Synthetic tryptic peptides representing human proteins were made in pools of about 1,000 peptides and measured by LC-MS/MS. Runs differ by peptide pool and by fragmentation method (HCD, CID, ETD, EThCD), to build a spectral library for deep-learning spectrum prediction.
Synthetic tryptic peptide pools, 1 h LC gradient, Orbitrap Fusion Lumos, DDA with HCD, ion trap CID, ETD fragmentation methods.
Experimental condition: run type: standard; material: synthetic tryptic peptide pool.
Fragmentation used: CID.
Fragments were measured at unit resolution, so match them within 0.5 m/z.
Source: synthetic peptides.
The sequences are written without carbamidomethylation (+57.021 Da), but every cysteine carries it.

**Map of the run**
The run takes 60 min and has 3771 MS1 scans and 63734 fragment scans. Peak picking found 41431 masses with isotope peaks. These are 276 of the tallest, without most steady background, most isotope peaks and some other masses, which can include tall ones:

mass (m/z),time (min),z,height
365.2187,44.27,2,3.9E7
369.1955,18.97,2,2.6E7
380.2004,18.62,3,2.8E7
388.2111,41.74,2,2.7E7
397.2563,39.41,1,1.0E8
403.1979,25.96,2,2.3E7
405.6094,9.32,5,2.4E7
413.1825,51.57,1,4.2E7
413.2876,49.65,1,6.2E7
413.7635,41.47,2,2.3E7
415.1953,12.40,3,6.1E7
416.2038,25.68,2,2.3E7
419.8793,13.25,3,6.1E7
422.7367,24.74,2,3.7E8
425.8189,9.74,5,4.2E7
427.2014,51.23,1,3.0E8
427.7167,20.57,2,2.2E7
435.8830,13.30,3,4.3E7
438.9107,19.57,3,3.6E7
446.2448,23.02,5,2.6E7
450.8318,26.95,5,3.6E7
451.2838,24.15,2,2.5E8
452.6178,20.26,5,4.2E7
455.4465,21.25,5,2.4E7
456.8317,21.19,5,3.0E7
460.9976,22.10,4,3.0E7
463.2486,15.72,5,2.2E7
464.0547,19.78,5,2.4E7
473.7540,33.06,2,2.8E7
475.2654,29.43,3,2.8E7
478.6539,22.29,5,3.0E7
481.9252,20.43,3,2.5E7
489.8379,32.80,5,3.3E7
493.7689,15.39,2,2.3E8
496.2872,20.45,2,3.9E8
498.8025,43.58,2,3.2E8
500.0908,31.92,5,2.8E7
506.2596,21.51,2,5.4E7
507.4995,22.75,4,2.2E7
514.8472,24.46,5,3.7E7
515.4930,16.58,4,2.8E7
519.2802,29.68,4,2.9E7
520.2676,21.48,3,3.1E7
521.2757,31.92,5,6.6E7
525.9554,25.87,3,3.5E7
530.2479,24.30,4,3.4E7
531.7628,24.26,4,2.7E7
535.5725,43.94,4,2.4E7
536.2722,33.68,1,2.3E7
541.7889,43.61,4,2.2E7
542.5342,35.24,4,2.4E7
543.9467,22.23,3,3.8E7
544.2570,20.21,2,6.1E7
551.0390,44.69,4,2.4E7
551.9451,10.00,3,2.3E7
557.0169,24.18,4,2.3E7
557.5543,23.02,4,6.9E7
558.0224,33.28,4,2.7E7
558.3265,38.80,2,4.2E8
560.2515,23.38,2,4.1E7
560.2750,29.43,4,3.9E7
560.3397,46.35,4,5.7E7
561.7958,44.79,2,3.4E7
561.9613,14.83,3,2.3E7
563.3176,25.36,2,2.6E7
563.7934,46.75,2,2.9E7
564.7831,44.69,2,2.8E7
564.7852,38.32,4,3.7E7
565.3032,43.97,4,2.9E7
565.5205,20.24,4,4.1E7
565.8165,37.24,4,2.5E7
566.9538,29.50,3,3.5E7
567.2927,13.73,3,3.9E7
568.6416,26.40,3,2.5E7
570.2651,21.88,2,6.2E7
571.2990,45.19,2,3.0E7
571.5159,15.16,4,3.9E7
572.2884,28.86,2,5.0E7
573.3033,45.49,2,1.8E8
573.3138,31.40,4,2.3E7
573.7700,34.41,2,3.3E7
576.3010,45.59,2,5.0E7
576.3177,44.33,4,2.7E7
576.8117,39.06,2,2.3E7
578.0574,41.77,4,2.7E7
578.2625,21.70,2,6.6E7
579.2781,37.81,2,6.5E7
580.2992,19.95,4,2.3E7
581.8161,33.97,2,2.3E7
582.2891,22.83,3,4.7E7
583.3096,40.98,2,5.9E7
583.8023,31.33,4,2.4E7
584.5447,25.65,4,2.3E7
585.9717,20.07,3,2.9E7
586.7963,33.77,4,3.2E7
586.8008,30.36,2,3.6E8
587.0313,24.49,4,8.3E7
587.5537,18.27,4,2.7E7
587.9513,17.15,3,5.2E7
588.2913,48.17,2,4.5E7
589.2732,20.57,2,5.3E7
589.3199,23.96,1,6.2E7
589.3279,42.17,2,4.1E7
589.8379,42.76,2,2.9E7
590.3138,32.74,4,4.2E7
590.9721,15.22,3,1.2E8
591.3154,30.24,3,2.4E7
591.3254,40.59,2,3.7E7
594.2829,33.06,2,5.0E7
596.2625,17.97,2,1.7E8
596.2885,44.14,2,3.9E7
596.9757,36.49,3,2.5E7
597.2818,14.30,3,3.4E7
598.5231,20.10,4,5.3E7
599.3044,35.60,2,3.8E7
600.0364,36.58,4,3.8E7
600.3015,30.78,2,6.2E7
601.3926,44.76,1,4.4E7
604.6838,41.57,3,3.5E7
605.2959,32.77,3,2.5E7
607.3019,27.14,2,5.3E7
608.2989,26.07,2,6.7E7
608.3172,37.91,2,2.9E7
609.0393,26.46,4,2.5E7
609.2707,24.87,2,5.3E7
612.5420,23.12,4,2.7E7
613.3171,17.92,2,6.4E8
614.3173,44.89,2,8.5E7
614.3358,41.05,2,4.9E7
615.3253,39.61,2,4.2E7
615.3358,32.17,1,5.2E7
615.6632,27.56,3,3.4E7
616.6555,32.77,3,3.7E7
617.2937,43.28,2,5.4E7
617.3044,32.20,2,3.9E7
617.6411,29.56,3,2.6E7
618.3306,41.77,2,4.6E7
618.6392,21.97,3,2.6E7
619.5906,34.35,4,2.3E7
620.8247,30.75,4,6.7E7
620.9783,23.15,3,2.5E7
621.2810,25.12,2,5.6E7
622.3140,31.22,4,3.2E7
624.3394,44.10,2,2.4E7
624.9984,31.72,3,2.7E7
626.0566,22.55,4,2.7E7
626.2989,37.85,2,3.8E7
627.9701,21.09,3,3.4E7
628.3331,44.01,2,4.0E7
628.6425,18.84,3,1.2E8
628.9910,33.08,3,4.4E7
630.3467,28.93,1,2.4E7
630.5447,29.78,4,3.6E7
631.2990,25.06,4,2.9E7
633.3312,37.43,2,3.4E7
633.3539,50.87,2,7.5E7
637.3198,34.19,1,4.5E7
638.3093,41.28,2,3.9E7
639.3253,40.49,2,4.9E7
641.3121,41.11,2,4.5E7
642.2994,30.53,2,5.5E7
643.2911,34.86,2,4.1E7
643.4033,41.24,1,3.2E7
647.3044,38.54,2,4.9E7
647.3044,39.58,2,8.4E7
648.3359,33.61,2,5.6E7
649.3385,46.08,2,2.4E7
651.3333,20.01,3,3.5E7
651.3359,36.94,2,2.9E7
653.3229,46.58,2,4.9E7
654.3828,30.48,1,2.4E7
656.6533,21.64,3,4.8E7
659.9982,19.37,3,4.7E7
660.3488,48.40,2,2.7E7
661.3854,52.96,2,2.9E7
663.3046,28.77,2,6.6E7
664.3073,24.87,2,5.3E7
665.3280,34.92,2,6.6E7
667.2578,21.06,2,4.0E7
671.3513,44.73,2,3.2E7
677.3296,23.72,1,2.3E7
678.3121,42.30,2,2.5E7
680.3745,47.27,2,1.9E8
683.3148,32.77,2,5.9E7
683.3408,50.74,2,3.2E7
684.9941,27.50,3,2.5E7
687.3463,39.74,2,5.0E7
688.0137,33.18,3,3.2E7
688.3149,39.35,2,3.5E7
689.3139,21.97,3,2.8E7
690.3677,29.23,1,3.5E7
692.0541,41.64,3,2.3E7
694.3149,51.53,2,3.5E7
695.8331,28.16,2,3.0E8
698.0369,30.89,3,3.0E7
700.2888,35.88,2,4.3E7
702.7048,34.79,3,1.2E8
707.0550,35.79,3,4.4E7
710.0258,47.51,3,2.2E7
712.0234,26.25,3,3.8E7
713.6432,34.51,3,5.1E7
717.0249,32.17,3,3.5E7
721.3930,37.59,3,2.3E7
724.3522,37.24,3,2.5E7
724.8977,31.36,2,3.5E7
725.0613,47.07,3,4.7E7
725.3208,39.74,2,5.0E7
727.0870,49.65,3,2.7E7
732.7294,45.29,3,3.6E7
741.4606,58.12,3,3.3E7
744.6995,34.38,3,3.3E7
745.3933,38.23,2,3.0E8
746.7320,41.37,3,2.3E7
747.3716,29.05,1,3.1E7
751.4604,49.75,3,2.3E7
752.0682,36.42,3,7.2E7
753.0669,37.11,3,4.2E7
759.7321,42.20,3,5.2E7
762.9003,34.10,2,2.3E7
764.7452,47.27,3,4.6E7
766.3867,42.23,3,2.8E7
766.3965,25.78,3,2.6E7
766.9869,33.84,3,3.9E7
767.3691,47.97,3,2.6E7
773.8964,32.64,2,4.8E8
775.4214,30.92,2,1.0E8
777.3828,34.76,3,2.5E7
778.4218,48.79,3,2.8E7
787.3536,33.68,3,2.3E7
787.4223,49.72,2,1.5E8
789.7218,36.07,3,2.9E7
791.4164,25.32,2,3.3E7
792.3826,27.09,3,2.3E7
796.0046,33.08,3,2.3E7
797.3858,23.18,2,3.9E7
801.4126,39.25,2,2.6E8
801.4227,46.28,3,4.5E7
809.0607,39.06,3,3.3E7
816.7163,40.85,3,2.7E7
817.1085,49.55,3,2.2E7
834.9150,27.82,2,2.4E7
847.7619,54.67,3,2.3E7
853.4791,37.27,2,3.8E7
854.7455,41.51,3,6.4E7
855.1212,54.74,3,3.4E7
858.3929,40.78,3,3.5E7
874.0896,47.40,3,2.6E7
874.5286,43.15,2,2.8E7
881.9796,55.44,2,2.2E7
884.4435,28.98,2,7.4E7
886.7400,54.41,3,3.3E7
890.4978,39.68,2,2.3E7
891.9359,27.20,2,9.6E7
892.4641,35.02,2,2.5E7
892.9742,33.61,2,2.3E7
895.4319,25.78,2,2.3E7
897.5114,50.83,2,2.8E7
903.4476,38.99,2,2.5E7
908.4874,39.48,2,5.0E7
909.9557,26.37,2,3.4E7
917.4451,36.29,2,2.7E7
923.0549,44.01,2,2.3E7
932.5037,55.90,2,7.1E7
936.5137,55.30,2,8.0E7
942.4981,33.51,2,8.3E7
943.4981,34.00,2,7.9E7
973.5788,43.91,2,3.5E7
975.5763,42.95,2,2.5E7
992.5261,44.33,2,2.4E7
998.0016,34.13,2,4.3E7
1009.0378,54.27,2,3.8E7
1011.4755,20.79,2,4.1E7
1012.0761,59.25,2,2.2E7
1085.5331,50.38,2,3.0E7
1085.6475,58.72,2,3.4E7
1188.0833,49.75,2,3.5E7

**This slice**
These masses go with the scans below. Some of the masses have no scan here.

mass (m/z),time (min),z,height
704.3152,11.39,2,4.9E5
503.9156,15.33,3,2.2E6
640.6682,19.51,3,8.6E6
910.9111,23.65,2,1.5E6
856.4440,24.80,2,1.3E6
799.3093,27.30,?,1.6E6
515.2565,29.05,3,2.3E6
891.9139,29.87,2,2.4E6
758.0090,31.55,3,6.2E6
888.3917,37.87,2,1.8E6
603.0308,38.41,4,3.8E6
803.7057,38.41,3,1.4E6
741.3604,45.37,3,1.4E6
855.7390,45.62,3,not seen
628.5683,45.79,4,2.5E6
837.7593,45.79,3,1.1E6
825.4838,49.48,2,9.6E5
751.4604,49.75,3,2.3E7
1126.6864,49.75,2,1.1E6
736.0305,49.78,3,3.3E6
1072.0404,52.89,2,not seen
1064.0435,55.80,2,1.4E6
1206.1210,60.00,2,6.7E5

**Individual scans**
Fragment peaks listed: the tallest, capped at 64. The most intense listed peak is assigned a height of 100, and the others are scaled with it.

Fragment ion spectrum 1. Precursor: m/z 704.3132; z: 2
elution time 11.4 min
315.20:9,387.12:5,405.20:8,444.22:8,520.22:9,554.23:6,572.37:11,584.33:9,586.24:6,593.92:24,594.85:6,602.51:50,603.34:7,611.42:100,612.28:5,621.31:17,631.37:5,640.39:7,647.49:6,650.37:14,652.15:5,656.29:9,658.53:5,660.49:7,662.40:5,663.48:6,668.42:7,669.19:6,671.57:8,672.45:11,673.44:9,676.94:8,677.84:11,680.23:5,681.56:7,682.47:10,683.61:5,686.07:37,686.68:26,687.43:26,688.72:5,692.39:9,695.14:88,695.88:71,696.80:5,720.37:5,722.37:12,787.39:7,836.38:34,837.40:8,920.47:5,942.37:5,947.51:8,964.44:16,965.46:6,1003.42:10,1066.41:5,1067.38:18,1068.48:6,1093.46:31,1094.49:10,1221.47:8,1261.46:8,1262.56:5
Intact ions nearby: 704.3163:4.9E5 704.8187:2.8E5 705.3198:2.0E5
Suggested sequence: SVQEQNTTDEEK 99%
Interpreted peaks: b3 315.20, y3-H2O 387.12, y3 405.20, b4 444.22, y4 520.22, b5-H2O 554.23, b5 572.37, y10-H2O²⁺ 602.51, y10²⁺ 611.42, y5 621.31, b6-H2O 668.42, precursor-H2O²⁺ 695.14, y6 722.37, b7 787.39, y7 836.38, y7+i 837.40, y8-NH3 947.51, y8 964.44, y8+i 965.46, b9 1003.42, y9 1093.46, y9+i 1094.49, y10 1221.47, b11 1261.46, b11+i 1262.56

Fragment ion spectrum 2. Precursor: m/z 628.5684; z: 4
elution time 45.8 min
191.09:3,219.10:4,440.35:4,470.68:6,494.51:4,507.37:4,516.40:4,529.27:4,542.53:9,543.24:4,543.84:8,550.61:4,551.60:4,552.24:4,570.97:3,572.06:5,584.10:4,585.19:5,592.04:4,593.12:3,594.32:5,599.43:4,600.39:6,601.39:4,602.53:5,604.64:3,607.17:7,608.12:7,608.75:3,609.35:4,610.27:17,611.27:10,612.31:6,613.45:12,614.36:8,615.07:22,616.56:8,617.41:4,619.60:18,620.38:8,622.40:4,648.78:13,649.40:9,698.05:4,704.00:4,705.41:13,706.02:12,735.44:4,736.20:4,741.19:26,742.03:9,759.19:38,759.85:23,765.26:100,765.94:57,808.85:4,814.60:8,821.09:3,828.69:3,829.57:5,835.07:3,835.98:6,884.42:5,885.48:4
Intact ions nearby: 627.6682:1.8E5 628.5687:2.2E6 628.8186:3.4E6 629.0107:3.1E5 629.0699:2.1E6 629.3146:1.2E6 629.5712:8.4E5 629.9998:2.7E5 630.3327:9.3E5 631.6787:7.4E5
Suggested sequence: SMAIHWGTFALANEHYLEPPVK 99%
Interpreted peaks: a2 191.09, b2 219.10, y4 440.35, y10²⁺ 613.45, y11²⁺ 648.78, y12²⁺ 705.41, y13²⁺ 741.19, y20-H2O³⁺ 759.19, y14²⁺ 814.60, b8 884.42

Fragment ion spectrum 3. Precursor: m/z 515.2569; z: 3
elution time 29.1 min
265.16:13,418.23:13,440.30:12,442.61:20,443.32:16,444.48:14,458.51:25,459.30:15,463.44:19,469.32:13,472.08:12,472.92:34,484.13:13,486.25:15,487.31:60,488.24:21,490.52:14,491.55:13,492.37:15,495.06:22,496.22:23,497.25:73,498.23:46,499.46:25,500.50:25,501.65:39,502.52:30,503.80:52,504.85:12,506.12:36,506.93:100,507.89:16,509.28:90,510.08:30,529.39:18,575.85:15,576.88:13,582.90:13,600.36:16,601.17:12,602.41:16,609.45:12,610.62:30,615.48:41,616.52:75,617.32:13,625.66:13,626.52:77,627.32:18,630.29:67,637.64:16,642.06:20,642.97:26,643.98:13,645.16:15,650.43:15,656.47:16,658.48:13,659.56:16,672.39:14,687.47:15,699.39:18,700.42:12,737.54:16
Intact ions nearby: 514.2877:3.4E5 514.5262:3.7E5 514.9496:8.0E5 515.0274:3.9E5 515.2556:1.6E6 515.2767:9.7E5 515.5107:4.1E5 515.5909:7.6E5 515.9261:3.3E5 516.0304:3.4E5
Suggested sequence: YETHEFHLPSGVK 99%
Interpreted peaks: a2 265.16, b7²⁺ 472.92, y5 487.31, y5+i 488.24, precursor-H2O³⁺ 509.28, b8²⁺ 529.39, y10²⁺ 575.85, y6 600.36, y11²⁺ 626.52, b12²⁺ 699.39, y7 737.54

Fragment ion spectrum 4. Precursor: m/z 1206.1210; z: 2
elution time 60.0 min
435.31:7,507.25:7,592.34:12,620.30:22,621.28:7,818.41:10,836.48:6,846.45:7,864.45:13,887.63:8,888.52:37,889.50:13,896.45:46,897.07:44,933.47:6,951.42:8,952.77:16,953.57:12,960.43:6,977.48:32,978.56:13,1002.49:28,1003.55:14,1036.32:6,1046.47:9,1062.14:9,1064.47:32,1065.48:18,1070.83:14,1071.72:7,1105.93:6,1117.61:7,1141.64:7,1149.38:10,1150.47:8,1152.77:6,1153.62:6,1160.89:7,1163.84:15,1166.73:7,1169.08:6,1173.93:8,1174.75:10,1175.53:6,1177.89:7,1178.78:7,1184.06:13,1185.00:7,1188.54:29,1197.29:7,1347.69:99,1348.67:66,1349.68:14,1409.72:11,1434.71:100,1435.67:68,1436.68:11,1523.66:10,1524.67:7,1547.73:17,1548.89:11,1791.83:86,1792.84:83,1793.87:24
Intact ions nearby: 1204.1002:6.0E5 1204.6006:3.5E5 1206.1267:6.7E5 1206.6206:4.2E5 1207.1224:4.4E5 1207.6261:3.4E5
Suggested sequence: YVEDIPFLSPTFNPQEVFIR 90%
Interpreted peaks: y3 435.31, b4 507.25, a5 592.34, b5 620.30, b5+i 621.28, a7 836.48, b7-H2O 846.45, b7 864.45, y15-H2O²⁺ 887.63, y7 888.52, y7+i 889.50, y15²⁺ 896.45, b8-NH3 960.43, b8 977.48, b8+i 978.56, y8 1002.49, y8+i 1003.55, b9-H2O 1046.47, b9 1064.47, b9+i 1065.48, precursor-H2O²⁺ 1197.29, y11 1347.69, y11+i 1348.67, b12 1409.72, y12 1434.71, y12+i 1435.67, b13 1523.66, b13+i 1524.67, y13 1547.73, y13+i 1548.89, y15 1791.83, y15+i 1792.84

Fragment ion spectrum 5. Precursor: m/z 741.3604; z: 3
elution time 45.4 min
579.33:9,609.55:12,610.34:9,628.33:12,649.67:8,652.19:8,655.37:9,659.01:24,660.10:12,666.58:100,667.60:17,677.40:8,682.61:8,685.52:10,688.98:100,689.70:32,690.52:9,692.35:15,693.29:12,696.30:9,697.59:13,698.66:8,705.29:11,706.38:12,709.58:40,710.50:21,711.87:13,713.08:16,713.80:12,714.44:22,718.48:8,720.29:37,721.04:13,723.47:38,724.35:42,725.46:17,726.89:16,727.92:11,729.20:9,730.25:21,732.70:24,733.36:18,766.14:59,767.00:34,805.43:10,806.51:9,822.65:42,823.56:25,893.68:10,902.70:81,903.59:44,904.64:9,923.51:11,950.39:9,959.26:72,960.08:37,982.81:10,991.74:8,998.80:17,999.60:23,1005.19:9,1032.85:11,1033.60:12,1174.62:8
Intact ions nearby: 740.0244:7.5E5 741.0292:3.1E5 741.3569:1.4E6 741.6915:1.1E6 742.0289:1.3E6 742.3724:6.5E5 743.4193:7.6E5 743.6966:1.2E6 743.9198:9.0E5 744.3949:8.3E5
Suggested sequence: SAM(ox)LCILTVPAAM(ox)TSHDLMK 85%
Interpreted peaks: b5 579.33, y11²⁺ 609.55, y12-H2O²⁺ 649.67, y12²⁺ 659.01, y18³⁺ 688.98, b6 692.35, b13²⁺ 696.30, y13²⁺ 709.58, y6 730.25, y14²⁺ 766.14, b7 805.43, y15²⁺ 822.65, y16²⁺ 902.70, y17²⁺ 959.26, y18²⁺ 1032.85

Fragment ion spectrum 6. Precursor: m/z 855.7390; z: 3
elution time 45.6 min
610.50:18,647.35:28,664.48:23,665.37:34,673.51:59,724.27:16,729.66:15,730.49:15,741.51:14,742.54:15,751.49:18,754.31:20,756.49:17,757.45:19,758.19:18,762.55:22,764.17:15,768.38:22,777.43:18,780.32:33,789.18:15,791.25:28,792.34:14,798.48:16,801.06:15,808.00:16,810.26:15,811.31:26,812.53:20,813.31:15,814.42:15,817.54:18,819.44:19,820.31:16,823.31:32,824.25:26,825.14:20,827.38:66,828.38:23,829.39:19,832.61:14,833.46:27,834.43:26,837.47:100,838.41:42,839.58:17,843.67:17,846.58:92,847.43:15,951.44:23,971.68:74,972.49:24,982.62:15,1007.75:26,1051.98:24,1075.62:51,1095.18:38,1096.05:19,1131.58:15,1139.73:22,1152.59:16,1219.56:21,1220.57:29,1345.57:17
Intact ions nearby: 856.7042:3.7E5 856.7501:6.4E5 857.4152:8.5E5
Suggested sequence: DFLSCRPTEIPEN(deam)DILLCESR 40% or DFLSCR(cit)PTEIPENDILLCESR 5%
Interpreted peaks, taking the likeliest candidate: b10²⁺ 610.50, y5 664.48, y6 777.43, b16²⁺ 951.44, y17²⁺ 1051.98, b10 1219.56

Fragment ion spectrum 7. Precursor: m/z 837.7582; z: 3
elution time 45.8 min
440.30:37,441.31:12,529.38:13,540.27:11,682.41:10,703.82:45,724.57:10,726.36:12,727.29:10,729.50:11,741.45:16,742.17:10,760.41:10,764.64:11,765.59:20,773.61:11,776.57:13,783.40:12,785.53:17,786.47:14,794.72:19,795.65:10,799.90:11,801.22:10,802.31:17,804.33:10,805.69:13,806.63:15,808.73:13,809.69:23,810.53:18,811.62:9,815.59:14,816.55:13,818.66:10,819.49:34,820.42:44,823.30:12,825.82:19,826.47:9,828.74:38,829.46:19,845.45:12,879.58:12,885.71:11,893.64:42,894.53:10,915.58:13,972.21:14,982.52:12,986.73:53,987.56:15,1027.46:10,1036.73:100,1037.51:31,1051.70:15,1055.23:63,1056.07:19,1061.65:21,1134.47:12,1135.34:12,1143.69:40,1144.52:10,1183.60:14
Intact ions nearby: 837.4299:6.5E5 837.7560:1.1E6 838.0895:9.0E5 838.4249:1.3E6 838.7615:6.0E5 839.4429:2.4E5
Suggested sequence: SMAIHWGTFALANEHYLEPPVK 90%
Interpreted peaks: y4 440.30, y4+i 441.31, b5 540.27, y6 682.41, y18³⁺ 703.82, b6 726.36, b14²⁺ 765.59, b7 783.40, y7 845.45, y16²⁺ 893.64, b16²⁺ 915.58, b17²⁺ 972.21, y8 982.52, y17²⁺ 986.73, b18²⁺ 1036.73, y18²⁺ 1055.23

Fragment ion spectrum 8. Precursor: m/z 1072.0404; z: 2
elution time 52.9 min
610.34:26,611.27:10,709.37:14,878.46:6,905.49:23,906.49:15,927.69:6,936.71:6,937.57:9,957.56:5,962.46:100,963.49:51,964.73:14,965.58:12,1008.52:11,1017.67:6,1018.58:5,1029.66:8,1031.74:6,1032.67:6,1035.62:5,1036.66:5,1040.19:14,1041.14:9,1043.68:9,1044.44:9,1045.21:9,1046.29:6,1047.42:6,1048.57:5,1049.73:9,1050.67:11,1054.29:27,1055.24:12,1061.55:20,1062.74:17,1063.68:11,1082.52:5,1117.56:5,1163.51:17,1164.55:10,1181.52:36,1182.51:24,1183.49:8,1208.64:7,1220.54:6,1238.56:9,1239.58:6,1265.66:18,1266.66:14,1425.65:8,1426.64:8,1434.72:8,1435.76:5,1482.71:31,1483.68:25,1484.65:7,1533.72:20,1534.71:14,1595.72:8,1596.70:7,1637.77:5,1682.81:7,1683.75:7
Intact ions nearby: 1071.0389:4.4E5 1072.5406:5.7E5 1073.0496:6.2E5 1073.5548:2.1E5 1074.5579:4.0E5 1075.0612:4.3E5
Suggested sequence: LTM(ox)VSLGCGFVGPVVGGWYK 99%
Interpreted peaks: y5 610.34, y5+i 611.27, y6 709.37, b8 878.46, y8 905.49, y8+i 906.49, y9 962.46, y9+i 963.49, y10 1061.55, b10 1082.52, b11-H2O 1163.51, b11-H2O+i 1164.55, b11 1181.52, b11+i 1182.51, y11 1208.64, b12-H2O 1220.54, b12 1238.56, b12+i 1239.58, y12 1265.66, y12+i 1266.66, y13 1425.65, y13+i 1426.64, b14 1434.72, b14+i 1435.76, y14 1482.71, y14+i 1483.68, b15 1533.72, b15+i 1534.71, y15 1595.72, y15+i 1596.70, y16 1682.81, y16+i 1683.75

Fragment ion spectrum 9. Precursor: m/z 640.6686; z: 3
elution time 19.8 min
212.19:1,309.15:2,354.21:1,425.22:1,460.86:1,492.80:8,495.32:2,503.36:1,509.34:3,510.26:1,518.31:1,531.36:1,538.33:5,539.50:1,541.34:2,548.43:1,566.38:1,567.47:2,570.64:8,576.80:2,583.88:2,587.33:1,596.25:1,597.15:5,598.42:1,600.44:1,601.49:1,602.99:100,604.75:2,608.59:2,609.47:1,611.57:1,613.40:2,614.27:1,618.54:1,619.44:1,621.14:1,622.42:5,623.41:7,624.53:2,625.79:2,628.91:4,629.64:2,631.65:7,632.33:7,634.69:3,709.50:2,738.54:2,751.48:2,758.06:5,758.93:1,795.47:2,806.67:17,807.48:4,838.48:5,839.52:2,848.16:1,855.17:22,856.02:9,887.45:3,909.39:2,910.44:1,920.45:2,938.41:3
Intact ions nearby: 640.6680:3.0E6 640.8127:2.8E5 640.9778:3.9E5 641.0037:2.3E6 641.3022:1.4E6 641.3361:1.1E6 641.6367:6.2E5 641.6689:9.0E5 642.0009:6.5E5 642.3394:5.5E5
Suggested sequence: APGPDGPDRVLELFDPPK 35% or PGGAAAEGAGPGAARGAQRAAR 10%
Interpreted peaks, taking the likeliest candidate: b11²⁺ 538.33, b12²⁺ 602.99, b17²⁺ 887.45

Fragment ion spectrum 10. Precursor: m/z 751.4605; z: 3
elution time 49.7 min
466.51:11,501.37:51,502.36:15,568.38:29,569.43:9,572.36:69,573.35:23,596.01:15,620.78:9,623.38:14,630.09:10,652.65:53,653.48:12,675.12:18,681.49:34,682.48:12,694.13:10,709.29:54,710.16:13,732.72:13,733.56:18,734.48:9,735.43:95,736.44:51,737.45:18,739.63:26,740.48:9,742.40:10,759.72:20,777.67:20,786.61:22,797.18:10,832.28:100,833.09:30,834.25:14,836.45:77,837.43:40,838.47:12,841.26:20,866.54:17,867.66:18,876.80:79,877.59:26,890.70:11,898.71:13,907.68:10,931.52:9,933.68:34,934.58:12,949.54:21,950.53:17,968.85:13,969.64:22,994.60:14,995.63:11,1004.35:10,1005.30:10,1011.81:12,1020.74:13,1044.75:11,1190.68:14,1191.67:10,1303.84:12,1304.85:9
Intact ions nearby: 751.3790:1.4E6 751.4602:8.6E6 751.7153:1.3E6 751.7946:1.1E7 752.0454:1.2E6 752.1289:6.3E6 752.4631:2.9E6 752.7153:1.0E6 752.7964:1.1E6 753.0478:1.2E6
Suggested sequence: LVILEIGQKPVILTYAPGTVK 99%
Interpreted peaks: y5 501.37, y5+i 502.36, b5 568.38, b5+i 569.43, y6 572.36, y6+i 573.35, b11²⁺ 596.01, y12²⁺ 630.09, b12²⁺ 652.65, b6 681.49, b6+i 682.48, y13²⁺ 694.13, b13²⁺ 709.29, y7 735.43, y7+i 736.44, b14²⁺ 759.72, y15²⁺ 786.61, y8 836.45, y8+i 837.43, b15²⁺ 841.26, b8 866.54, b16-H2O²⁺ 867.66, b16²⁺ 876.80, y17²⁺ 907.68, y9-H2O 931.52, y9 949.54, b9 994.60, b9+i 995.63, b19²⁺ 1004.35, y19²⁺ 1020.74, b11 1190.68, b11+i 1191.67, b12 1303.84, b12+i 1304.85

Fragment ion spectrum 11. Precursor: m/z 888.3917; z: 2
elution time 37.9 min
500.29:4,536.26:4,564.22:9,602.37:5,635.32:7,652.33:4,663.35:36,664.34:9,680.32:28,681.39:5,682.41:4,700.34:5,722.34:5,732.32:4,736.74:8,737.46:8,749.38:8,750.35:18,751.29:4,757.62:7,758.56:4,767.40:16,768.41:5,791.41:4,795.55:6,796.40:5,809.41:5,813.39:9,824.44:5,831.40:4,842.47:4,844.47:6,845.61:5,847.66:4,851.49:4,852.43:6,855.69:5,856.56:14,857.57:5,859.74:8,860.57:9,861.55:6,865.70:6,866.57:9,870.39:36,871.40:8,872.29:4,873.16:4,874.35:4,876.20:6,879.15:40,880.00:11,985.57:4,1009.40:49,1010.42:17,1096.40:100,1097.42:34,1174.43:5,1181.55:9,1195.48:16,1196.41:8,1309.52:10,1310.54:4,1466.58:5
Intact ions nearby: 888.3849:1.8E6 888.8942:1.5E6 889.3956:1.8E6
Suggested sequence: GFVYNVSPYM(ox)EYHPG 99%
Interpreted peaks: b5-NH3 564.22, y5 602.37, a6 652.33, b6-NH3 663.35, b6-NH3+i 664.34, b6 680.32, b6+i 681.39, y12²⁺ 736.74, b7-H2O or y6 749.38, b7-NH3 750.35, b7-NH3+i 751.29, b7 767.40, b7+i 768.41, precursor-H2O²⁺ 879.15, y8 1009.40, y9 1096.40, y9+i 1097.42, b10 1174.43, y10 1195.48, y10+i 1196.41, y11 1309.52, y11+i 1310.54, b12 1466.58

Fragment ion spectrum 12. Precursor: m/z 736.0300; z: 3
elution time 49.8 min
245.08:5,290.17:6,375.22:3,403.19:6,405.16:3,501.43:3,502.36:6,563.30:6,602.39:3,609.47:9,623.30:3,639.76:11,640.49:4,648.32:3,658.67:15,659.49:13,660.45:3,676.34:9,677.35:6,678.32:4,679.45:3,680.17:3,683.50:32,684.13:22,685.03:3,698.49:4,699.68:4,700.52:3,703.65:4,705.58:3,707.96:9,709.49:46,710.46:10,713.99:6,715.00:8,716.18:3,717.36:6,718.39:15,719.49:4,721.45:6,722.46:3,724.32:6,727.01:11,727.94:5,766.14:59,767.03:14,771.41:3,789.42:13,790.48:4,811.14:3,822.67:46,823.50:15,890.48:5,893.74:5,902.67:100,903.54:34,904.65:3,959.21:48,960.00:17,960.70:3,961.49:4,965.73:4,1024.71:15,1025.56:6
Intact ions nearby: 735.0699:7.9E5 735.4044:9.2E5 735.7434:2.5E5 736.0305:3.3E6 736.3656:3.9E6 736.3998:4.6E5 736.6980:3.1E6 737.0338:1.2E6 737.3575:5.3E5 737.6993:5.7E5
Relative to scan 5, this peptide measures about 15.99 Da lighter. Shared peaks include scan 5's y11²⁺, y12²⁺, y13²⁺, y14²⁺, y15²⁺, y16²⁺ and y17²⁺. Moved by the same mass, divided by the ion's charge: that scan's b5 to 563.30, b6 to 676.34, b7 to 789.42, y18²⁺ to 1024.71, y18³⁺ to 683.50.
Suggested sequence: SAMLCILTVPAAMTSHDLM(ox)K 55% or SAMLCILTVPAAM(ox)TSHDLMK 35%
Interpreted peaks, taking the likeliest candidate: b3 290.17, b4 403.19, b5 563.30, y11²⁺ 609.47, y17³⁺ 639.76, y12²⁺ 658.67, b6 676.34, y18³⁺ 683.50, y13²⁺ 709.49, y14²⁺ 766.14, b7-H2O 771.41, b7 789.42, b7+i 790.48, y15²⁺ 822.67, b8 890.48, y16²⁺ 902.67, y17²⁺ 959.21, y18²⁺ 1024.71

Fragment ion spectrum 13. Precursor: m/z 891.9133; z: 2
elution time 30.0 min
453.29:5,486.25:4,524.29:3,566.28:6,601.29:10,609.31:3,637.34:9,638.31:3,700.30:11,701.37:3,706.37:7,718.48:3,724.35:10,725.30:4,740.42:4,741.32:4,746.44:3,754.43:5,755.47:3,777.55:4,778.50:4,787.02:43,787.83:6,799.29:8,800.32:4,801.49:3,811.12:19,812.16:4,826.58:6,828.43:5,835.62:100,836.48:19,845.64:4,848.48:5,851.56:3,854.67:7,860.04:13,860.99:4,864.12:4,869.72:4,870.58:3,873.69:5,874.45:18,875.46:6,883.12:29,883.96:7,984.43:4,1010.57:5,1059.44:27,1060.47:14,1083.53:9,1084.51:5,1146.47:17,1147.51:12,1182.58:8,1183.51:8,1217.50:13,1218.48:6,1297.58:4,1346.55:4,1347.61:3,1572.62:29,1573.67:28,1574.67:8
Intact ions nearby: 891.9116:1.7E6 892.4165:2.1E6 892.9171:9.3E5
Suggested sequence: LPPEEASPYVVDHGESG 99%
Interpreted peaks: y5 486.25, b5 566.28, y6 601.29, b6 637.34, b6+i 638.31, y7 700.30, y7+i 701.37, b7-H2O 706.37, b7 724.35, b7+i 725.30, y15²⁺ 787.02, y8 799.29, y8+i 800.32, b15²⁺ 811.12, y16²⁺ 835.62, precursor-H2O²⁺ 883.12, b9 984.43, y10 1059.44, y10+i 1060.47, b10 1083.53, b10+i 1084.51, y11 1146.47, y11+i 1147.51, b11 1182.58, y12 1217.50, y12+i 1218.48, b12 1297.58, y13 1346.55, y13+i 1347.61, y15 1572.62, y15+i 1573.67

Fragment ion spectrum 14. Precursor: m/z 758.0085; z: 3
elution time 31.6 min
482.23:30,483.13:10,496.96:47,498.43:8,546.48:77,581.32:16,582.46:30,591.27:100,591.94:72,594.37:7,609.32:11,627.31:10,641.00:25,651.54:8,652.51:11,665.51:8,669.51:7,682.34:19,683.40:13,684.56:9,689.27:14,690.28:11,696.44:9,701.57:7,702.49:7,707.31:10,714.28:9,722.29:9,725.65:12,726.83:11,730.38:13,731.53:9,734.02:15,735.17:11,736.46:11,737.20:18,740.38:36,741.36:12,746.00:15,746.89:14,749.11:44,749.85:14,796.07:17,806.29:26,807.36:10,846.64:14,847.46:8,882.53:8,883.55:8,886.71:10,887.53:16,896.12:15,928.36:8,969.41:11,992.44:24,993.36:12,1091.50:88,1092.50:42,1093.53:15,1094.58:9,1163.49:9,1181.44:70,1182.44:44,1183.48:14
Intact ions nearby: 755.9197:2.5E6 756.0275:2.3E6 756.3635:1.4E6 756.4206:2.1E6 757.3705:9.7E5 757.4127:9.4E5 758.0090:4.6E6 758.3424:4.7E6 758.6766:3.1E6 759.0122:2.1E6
Suggested sequence: PSNEHAAVWVPDSEATVCM(ox)R 99%
Interpreted peaks: y3 482.23, y3+i 483.13, b9²⁺ 496.96, b10²⁺ 546.48, y4 581.32, y10²⁺ 591.27, y11²⁺ 641.00, b12²⁺ 652.51, y5 682.34, b7-H2O 689.27, b7 707.31, y12²⁺ 734.02, b15²⁺ 796.07, b8 806.29, b8+i 807.36, b16²⁺ 846.64, y7 882.53, b17²⁺ 896.12, y8 969.41, b9 992.44, b9+i 993.36, b10 1091.50, b10+i 1092.50, y10 1181.44, y10+i 1182.44

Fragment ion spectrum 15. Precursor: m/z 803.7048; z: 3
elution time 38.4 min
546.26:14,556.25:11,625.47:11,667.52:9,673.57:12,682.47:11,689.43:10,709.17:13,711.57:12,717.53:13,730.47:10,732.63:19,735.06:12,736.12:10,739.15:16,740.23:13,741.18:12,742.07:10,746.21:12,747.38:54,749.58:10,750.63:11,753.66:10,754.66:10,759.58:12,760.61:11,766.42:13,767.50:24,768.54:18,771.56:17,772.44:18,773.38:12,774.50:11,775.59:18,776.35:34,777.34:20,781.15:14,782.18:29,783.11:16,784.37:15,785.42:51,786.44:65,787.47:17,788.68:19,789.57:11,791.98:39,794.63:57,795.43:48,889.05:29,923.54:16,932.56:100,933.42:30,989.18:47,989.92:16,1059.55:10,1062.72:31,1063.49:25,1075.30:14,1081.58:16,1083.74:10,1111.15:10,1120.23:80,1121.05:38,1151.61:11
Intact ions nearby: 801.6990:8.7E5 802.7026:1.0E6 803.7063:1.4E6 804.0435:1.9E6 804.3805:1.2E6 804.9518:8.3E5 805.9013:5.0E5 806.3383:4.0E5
Suggested sequence: AVDFLSNEGHIYSTVDDDHFK 99%
Interpreted peaks: y4 or b5 546.26, b13²⁺ 717.53, y12²⁺ 739.15, b7 747.38, y13²⁺ 767.50, y6 776.35, y6+i 777.34, y15²⁺ 889.05, y16²⁺ or b17²⁺ 932.56, y17²⁺ 989.18, b18²⁺ 989.92, y18²⁺ 1062.72, y19²⁺ 1120.23

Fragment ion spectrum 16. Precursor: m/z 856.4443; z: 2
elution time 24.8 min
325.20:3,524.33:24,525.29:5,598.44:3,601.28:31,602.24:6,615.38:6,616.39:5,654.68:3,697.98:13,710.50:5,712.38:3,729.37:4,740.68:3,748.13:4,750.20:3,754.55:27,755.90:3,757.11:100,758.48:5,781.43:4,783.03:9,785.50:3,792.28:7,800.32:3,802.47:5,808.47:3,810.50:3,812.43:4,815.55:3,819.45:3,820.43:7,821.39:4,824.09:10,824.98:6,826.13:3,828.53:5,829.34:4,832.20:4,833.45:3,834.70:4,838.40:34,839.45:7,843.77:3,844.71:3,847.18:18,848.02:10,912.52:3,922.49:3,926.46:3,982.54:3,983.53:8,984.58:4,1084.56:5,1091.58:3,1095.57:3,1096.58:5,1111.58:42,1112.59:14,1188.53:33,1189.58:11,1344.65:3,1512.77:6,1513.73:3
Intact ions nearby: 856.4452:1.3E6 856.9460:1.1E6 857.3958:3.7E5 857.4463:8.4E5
Suggested sequence: AQPARPPPPAQPGEIGE 99%
Interpreted peaks: b5 524.33, b5+i 525.29, y6 601.28, y6+i 602.24, b14²⁺ 697.98, y7-NH3 712.38, y7 729.37, b15²⁺ 754.55, y15²⁺ 757.11, b16²⁺ 783.03, y8 800.32, b8 815.55, precursor-H2O²⁺ 847.18, b9 912.52, b10 983.53, b10+i 984.58, y11 1091.58, b11 1111.58, b11+i 1112.59, y12 1188.53, y12+i 1189.58, y13 1344.65, y15 1512.77, y15+i 1513.73

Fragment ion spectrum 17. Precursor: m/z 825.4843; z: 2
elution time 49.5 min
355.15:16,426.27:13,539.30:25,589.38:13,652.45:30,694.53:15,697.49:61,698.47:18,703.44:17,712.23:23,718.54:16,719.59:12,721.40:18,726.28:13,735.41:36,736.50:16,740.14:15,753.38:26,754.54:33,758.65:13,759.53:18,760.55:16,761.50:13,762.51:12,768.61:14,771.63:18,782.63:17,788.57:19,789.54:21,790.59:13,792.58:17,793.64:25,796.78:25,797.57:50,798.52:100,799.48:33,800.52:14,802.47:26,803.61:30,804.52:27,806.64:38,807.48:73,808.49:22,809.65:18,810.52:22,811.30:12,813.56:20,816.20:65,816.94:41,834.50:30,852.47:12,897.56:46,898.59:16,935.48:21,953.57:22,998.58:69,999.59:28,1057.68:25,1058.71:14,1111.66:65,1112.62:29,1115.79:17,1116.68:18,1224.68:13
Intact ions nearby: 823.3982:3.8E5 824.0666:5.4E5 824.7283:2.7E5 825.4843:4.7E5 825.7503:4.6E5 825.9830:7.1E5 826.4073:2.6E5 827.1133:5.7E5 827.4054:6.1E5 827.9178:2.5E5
Suggested sequence: PAADAILTVTPAAAVLR 90%
Interpreted peaks: b4 355.15, b5 426.27, b6 539.30, b7 652.45, y7 697.49, y7+i 698.47, b8-H2O 735.41, b8-H2O+i 736.50, b8 753.38, y8 798.52, y8+i 799.48, precursor-H2O²⁺ 816.20, b9-H2O 834.50, b9 852.47, y9 897.56, y9+i 898.59, b10-H2O 935.48, b10 953.57, y10 998.58, y10+i 999.59, y11 1111.66, y11+i 1112.62, y12 1224.68

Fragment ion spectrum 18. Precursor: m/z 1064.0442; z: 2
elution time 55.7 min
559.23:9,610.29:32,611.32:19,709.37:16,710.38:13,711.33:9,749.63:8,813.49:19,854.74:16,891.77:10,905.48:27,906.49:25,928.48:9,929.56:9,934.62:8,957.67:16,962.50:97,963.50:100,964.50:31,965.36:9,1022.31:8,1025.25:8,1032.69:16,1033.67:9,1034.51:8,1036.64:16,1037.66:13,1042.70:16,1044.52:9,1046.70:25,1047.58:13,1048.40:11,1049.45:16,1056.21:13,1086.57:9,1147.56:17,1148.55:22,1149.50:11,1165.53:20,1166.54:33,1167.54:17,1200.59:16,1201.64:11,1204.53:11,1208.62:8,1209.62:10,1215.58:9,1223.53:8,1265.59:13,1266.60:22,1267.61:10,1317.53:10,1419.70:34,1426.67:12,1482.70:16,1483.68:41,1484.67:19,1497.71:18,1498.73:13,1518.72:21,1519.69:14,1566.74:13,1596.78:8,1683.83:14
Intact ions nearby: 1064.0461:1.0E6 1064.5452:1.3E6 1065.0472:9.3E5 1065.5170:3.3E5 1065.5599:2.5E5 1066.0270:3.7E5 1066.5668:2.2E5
Relative to scan 8, the neutral mass is about 15.99 Da lighter. Shared peaks include that scan's y5, y6, y8, y9, y11, y12 and y14. Moved by the same mass: that scan's b11 to 1165.53.
Suggested sequence: LTMVSLGCGFVGPVVGGWYK 90%
Interpreted peaks: y5 610.29, y6 709.37, y8 905.48, y9 962.50, y10-NH3 1044.52, b11-H2O 1147.56, b11 1165.53, b12-H2O 1204.53, y11 1208.62, y12 1265.59, y14 1482.70

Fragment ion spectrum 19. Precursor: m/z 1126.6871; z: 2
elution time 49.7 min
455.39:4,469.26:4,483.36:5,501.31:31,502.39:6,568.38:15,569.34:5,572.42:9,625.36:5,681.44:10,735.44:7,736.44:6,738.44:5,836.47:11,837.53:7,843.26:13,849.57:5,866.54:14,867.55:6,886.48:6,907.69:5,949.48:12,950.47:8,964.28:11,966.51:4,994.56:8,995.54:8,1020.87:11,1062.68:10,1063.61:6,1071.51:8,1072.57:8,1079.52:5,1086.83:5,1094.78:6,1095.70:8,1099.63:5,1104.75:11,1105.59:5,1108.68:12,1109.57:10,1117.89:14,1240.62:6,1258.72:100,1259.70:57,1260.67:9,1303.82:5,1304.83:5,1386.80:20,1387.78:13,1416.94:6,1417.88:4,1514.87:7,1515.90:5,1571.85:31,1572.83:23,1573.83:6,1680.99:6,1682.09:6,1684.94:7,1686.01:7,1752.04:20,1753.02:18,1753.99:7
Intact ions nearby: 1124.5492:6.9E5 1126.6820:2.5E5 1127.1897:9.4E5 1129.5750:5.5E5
Same neutral mass as scan 10, in a different charge state and at about the same time. Shared peaks include scan 10's b12, y5, y6, y7, y8, y9, y17²⁺ and y19²⁺.
Suggested sequence: LVILEIGQKPVILTYAPGTVK 99%
Interpreted peaks: y5-H2O 483.36, y5 501.31, y5+i 502.39, b5 568.38, b5+i 569.34, y6 572.42, b6 681.44, y7 735.44, b7 738.44, y8 836.47, y8+i 837.53, y16²⁺ 843.26, b8-NH3 849.57, b8 866.54, b8+i 867.55, y17²⁺ 907.69, y9 949.48, y9+i 950.47, y18²⁺ 964.28, b9 994.56, y19²⁺ 1020.87, y10 1062.68, y10+i 1063.61, precursor-H2O²⁺ 1117.89, y12 1258.72, y12+i 1259.70, b12 1303.82, b12+i 1304.83, y13 1386.80, y13+i 1387.78, b13 1416.94, b13+i 1417.88, y14 1514.87, y14+i 1515.90, y15 1571.85, y15+i 1572.83, b15 1680.99, b15+i 1682.09, y16 1684.94, y16+i 1686.01, b16 1752.04, b16+i 1753.02

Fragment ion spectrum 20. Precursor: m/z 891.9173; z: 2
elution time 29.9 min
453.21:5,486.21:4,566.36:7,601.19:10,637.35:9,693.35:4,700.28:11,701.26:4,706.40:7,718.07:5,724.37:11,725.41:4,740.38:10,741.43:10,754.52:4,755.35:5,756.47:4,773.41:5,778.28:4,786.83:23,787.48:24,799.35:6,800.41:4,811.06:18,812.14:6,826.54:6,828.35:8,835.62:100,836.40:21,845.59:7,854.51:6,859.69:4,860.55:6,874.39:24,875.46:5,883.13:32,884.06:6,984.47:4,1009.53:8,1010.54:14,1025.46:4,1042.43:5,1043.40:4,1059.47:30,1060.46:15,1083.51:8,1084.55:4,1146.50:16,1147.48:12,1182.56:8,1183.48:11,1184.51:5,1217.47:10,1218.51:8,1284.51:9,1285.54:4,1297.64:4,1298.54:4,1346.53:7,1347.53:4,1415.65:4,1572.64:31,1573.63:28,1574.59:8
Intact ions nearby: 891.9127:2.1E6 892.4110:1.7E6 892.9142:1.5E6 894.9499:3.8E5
The same precursor as scan 13 and at about the same time. Shared peaks include that scan's y8, y10, y11, y12, y13, y15, y15²⁺ and y16²⁺.
Suggested sequence: LPPEEASPYVVDHGESG 99%
Interpreted peaks: y5 486.21, b5 566.36, y6 601.19, b6 637.35, y7 700.28, y7+i 701.26, b7-H2O 706.40, b7 724.37, b7+i 725.41, y15²⁺ 786.83, y8 799.35, y8+i 800.41, b15²⁺ 811.06, y16²⁺ 835.62, precursor-H2O²⁺ 883.13, b9 984.47, y10 1059.47, y10+i 1060.46, b10 1083.51, b10+i 1084.55, y11 1146.50, y11+i 1147.48, b11 1182.56, y12 1217.47, y12+i 1218.51, b12 1297.64, b12+i 1298.54, y13 1346.53, y13+i 1347.53, y15 1572.64, y15+i 1573.63

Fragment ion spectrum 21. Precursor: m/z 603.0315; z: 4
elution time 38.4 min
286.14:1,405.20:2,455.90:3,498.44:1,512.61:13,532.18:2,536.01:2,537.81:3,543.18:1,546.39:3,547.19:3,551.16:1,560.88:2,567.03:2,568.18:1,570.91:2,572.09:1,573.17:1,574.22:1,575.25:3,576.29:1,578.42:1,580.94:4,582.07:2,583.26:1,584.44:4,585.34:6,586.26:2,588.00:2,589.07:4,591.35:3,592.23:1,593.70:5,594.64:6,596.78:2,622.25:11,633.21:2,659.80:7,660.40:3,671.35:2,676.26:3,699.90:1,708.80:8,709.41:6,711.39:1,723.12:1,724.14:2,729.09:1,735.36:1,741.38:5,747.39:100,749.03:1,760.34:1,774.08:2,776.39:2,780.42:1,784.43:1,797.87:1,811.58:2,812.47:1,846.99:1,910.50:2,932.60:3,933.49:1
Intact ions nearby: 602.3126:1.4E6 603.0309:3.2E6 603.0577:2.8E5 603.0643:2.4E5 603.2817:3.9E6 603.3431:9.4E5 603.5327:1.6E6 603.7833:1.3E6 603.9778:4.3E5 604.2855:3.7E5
Suggested sequence: AVDFLSNEGHIYSTVDDDHFK 98%
Interpreted peaks: y16³⁺ 622.25, b6 633.21, b7 747.39

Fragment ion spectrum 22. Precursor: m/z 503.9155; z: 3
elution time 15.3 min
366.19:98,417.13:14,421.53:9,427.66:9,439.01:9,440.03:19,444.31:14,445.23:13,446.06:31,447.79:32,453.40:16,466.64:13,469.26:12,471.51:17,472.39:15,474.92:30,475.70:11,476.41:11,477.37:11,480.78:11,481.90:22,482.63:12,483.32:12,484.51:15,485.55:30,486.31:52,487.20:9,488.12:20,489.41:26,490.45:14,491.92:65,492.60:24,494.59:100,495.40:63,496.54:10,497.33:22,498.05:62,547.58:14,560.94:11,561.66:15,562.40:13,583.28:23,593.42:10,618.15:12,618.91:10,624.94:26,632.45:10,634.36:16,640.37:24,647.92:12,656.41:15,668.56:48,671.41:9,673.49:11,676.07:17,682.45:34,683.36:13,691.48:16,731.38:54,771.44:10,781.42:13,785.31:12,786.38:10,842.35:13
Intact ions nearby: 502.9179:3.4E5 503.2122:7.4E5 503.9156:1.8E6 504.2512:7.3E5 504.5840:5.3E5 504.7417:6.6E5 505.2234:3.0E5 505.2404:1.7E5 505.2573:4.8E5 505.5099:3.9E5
Suggested sequence: SSSHQETLDHIQK 90%
Interpreted peaks: y11³⁺ 446.06, precursor-H2O³⁺ 498.05, y10²⁺ 624.94, y5 640.37, y11²⁺ 668.56, b12²⁺ 682.45

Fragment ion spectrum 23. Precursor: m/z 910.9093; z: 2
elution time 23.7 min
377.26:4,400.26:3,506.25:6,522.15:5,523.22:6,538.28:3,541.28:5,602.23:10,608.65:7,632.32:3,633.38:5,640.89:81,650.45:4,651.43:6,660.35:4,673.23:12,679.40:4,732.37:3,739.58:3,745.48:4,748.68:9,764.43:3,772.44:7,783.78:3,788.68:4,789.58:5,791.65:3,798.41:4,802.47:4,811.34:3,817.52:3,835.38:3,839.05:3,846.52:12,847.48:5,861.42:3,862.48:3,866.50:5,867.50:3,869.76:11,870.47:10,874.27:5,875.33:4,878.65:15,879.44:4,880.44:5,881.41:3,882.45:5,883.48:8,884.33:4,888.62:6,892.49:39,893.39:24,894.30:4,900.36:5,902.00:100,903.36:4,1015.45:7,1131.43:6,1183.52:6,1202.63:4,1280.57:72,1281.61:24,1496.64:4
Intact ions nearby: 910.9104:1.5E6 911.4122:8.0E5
Suggested sequence: QPVSEPPADQVASDM(ox)PH 99%
Interpreted peaks: y3 400.26, b5-H2O 523.22, b5 541.28, y5 602.23, y12²⁺ 640.89, y6 673.23, y14²⁺ 748.68, y7 772.44, y15²⁺ 798.41, y8-H2O 882.45, y8 900.36, precursor-H2O²⁺ 902.00, b9-H2O 903.36, y9 1015.45, y11 1183.52, b12-NH3 1202.63, y12 1280.57, y12+i 1281.61, y14 1496.64

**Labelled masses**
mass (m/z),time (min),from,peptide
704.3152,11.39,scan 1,SVQEQNTTDEEK
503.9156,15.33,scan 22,SSSHQETLDHIQK
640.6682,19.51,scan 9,APGPDGPDRVLELFDPPK (only a guess)
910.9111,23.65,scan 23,QPVSEPPADQVASDM(ox)PH
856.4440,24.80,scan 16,AQPARPPPPAQPGEIGE
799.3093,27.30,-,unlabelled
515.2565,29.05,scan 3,YETHEFHLPSGVK
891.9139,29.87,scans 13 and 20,LPPEEASPYVVDHGESG
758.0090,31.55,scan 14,PSNEHAAVWVPDSEATVCM(ox)R
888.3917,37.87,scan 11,GFVYNVSPYM(ox)EYHPG
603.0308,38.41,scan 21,AVDFLSNEGHIYSTVDDDHFK
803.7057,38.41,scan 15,AVDFLSNEGHIYSTVDDDHFK
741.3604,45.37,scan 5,SAM(ox)LCILTVPAAM(ox)TSHDLMK
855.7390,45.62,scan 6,DFLSCRPTEIPEN(deam)DILLCESR (only a guess)
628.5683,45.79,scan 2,SMAIHWGTFALANEHYLEPPVK
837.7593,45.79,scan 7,SMAIHWGTFALANEHYLEPPVK
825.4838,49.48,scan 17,PAADAILTVTPAAAVLR
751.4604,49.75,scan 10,LVILEIGQKPVILTYAPGTVK
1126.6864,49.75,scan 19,LVILEIGQKPVILTYAPGTVK
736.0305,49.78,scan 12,SAMLCILTVPAAMTSHDLM(ox)K (site uncertain)
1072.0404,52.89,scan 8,LTM(ox)VSLGCGFVGPVVGGWYK
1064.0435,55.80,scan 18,LTMVSLGCGFVGPVVGGWYK
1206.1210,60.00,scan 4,YVEDIPFLSPTFNPQEVFIR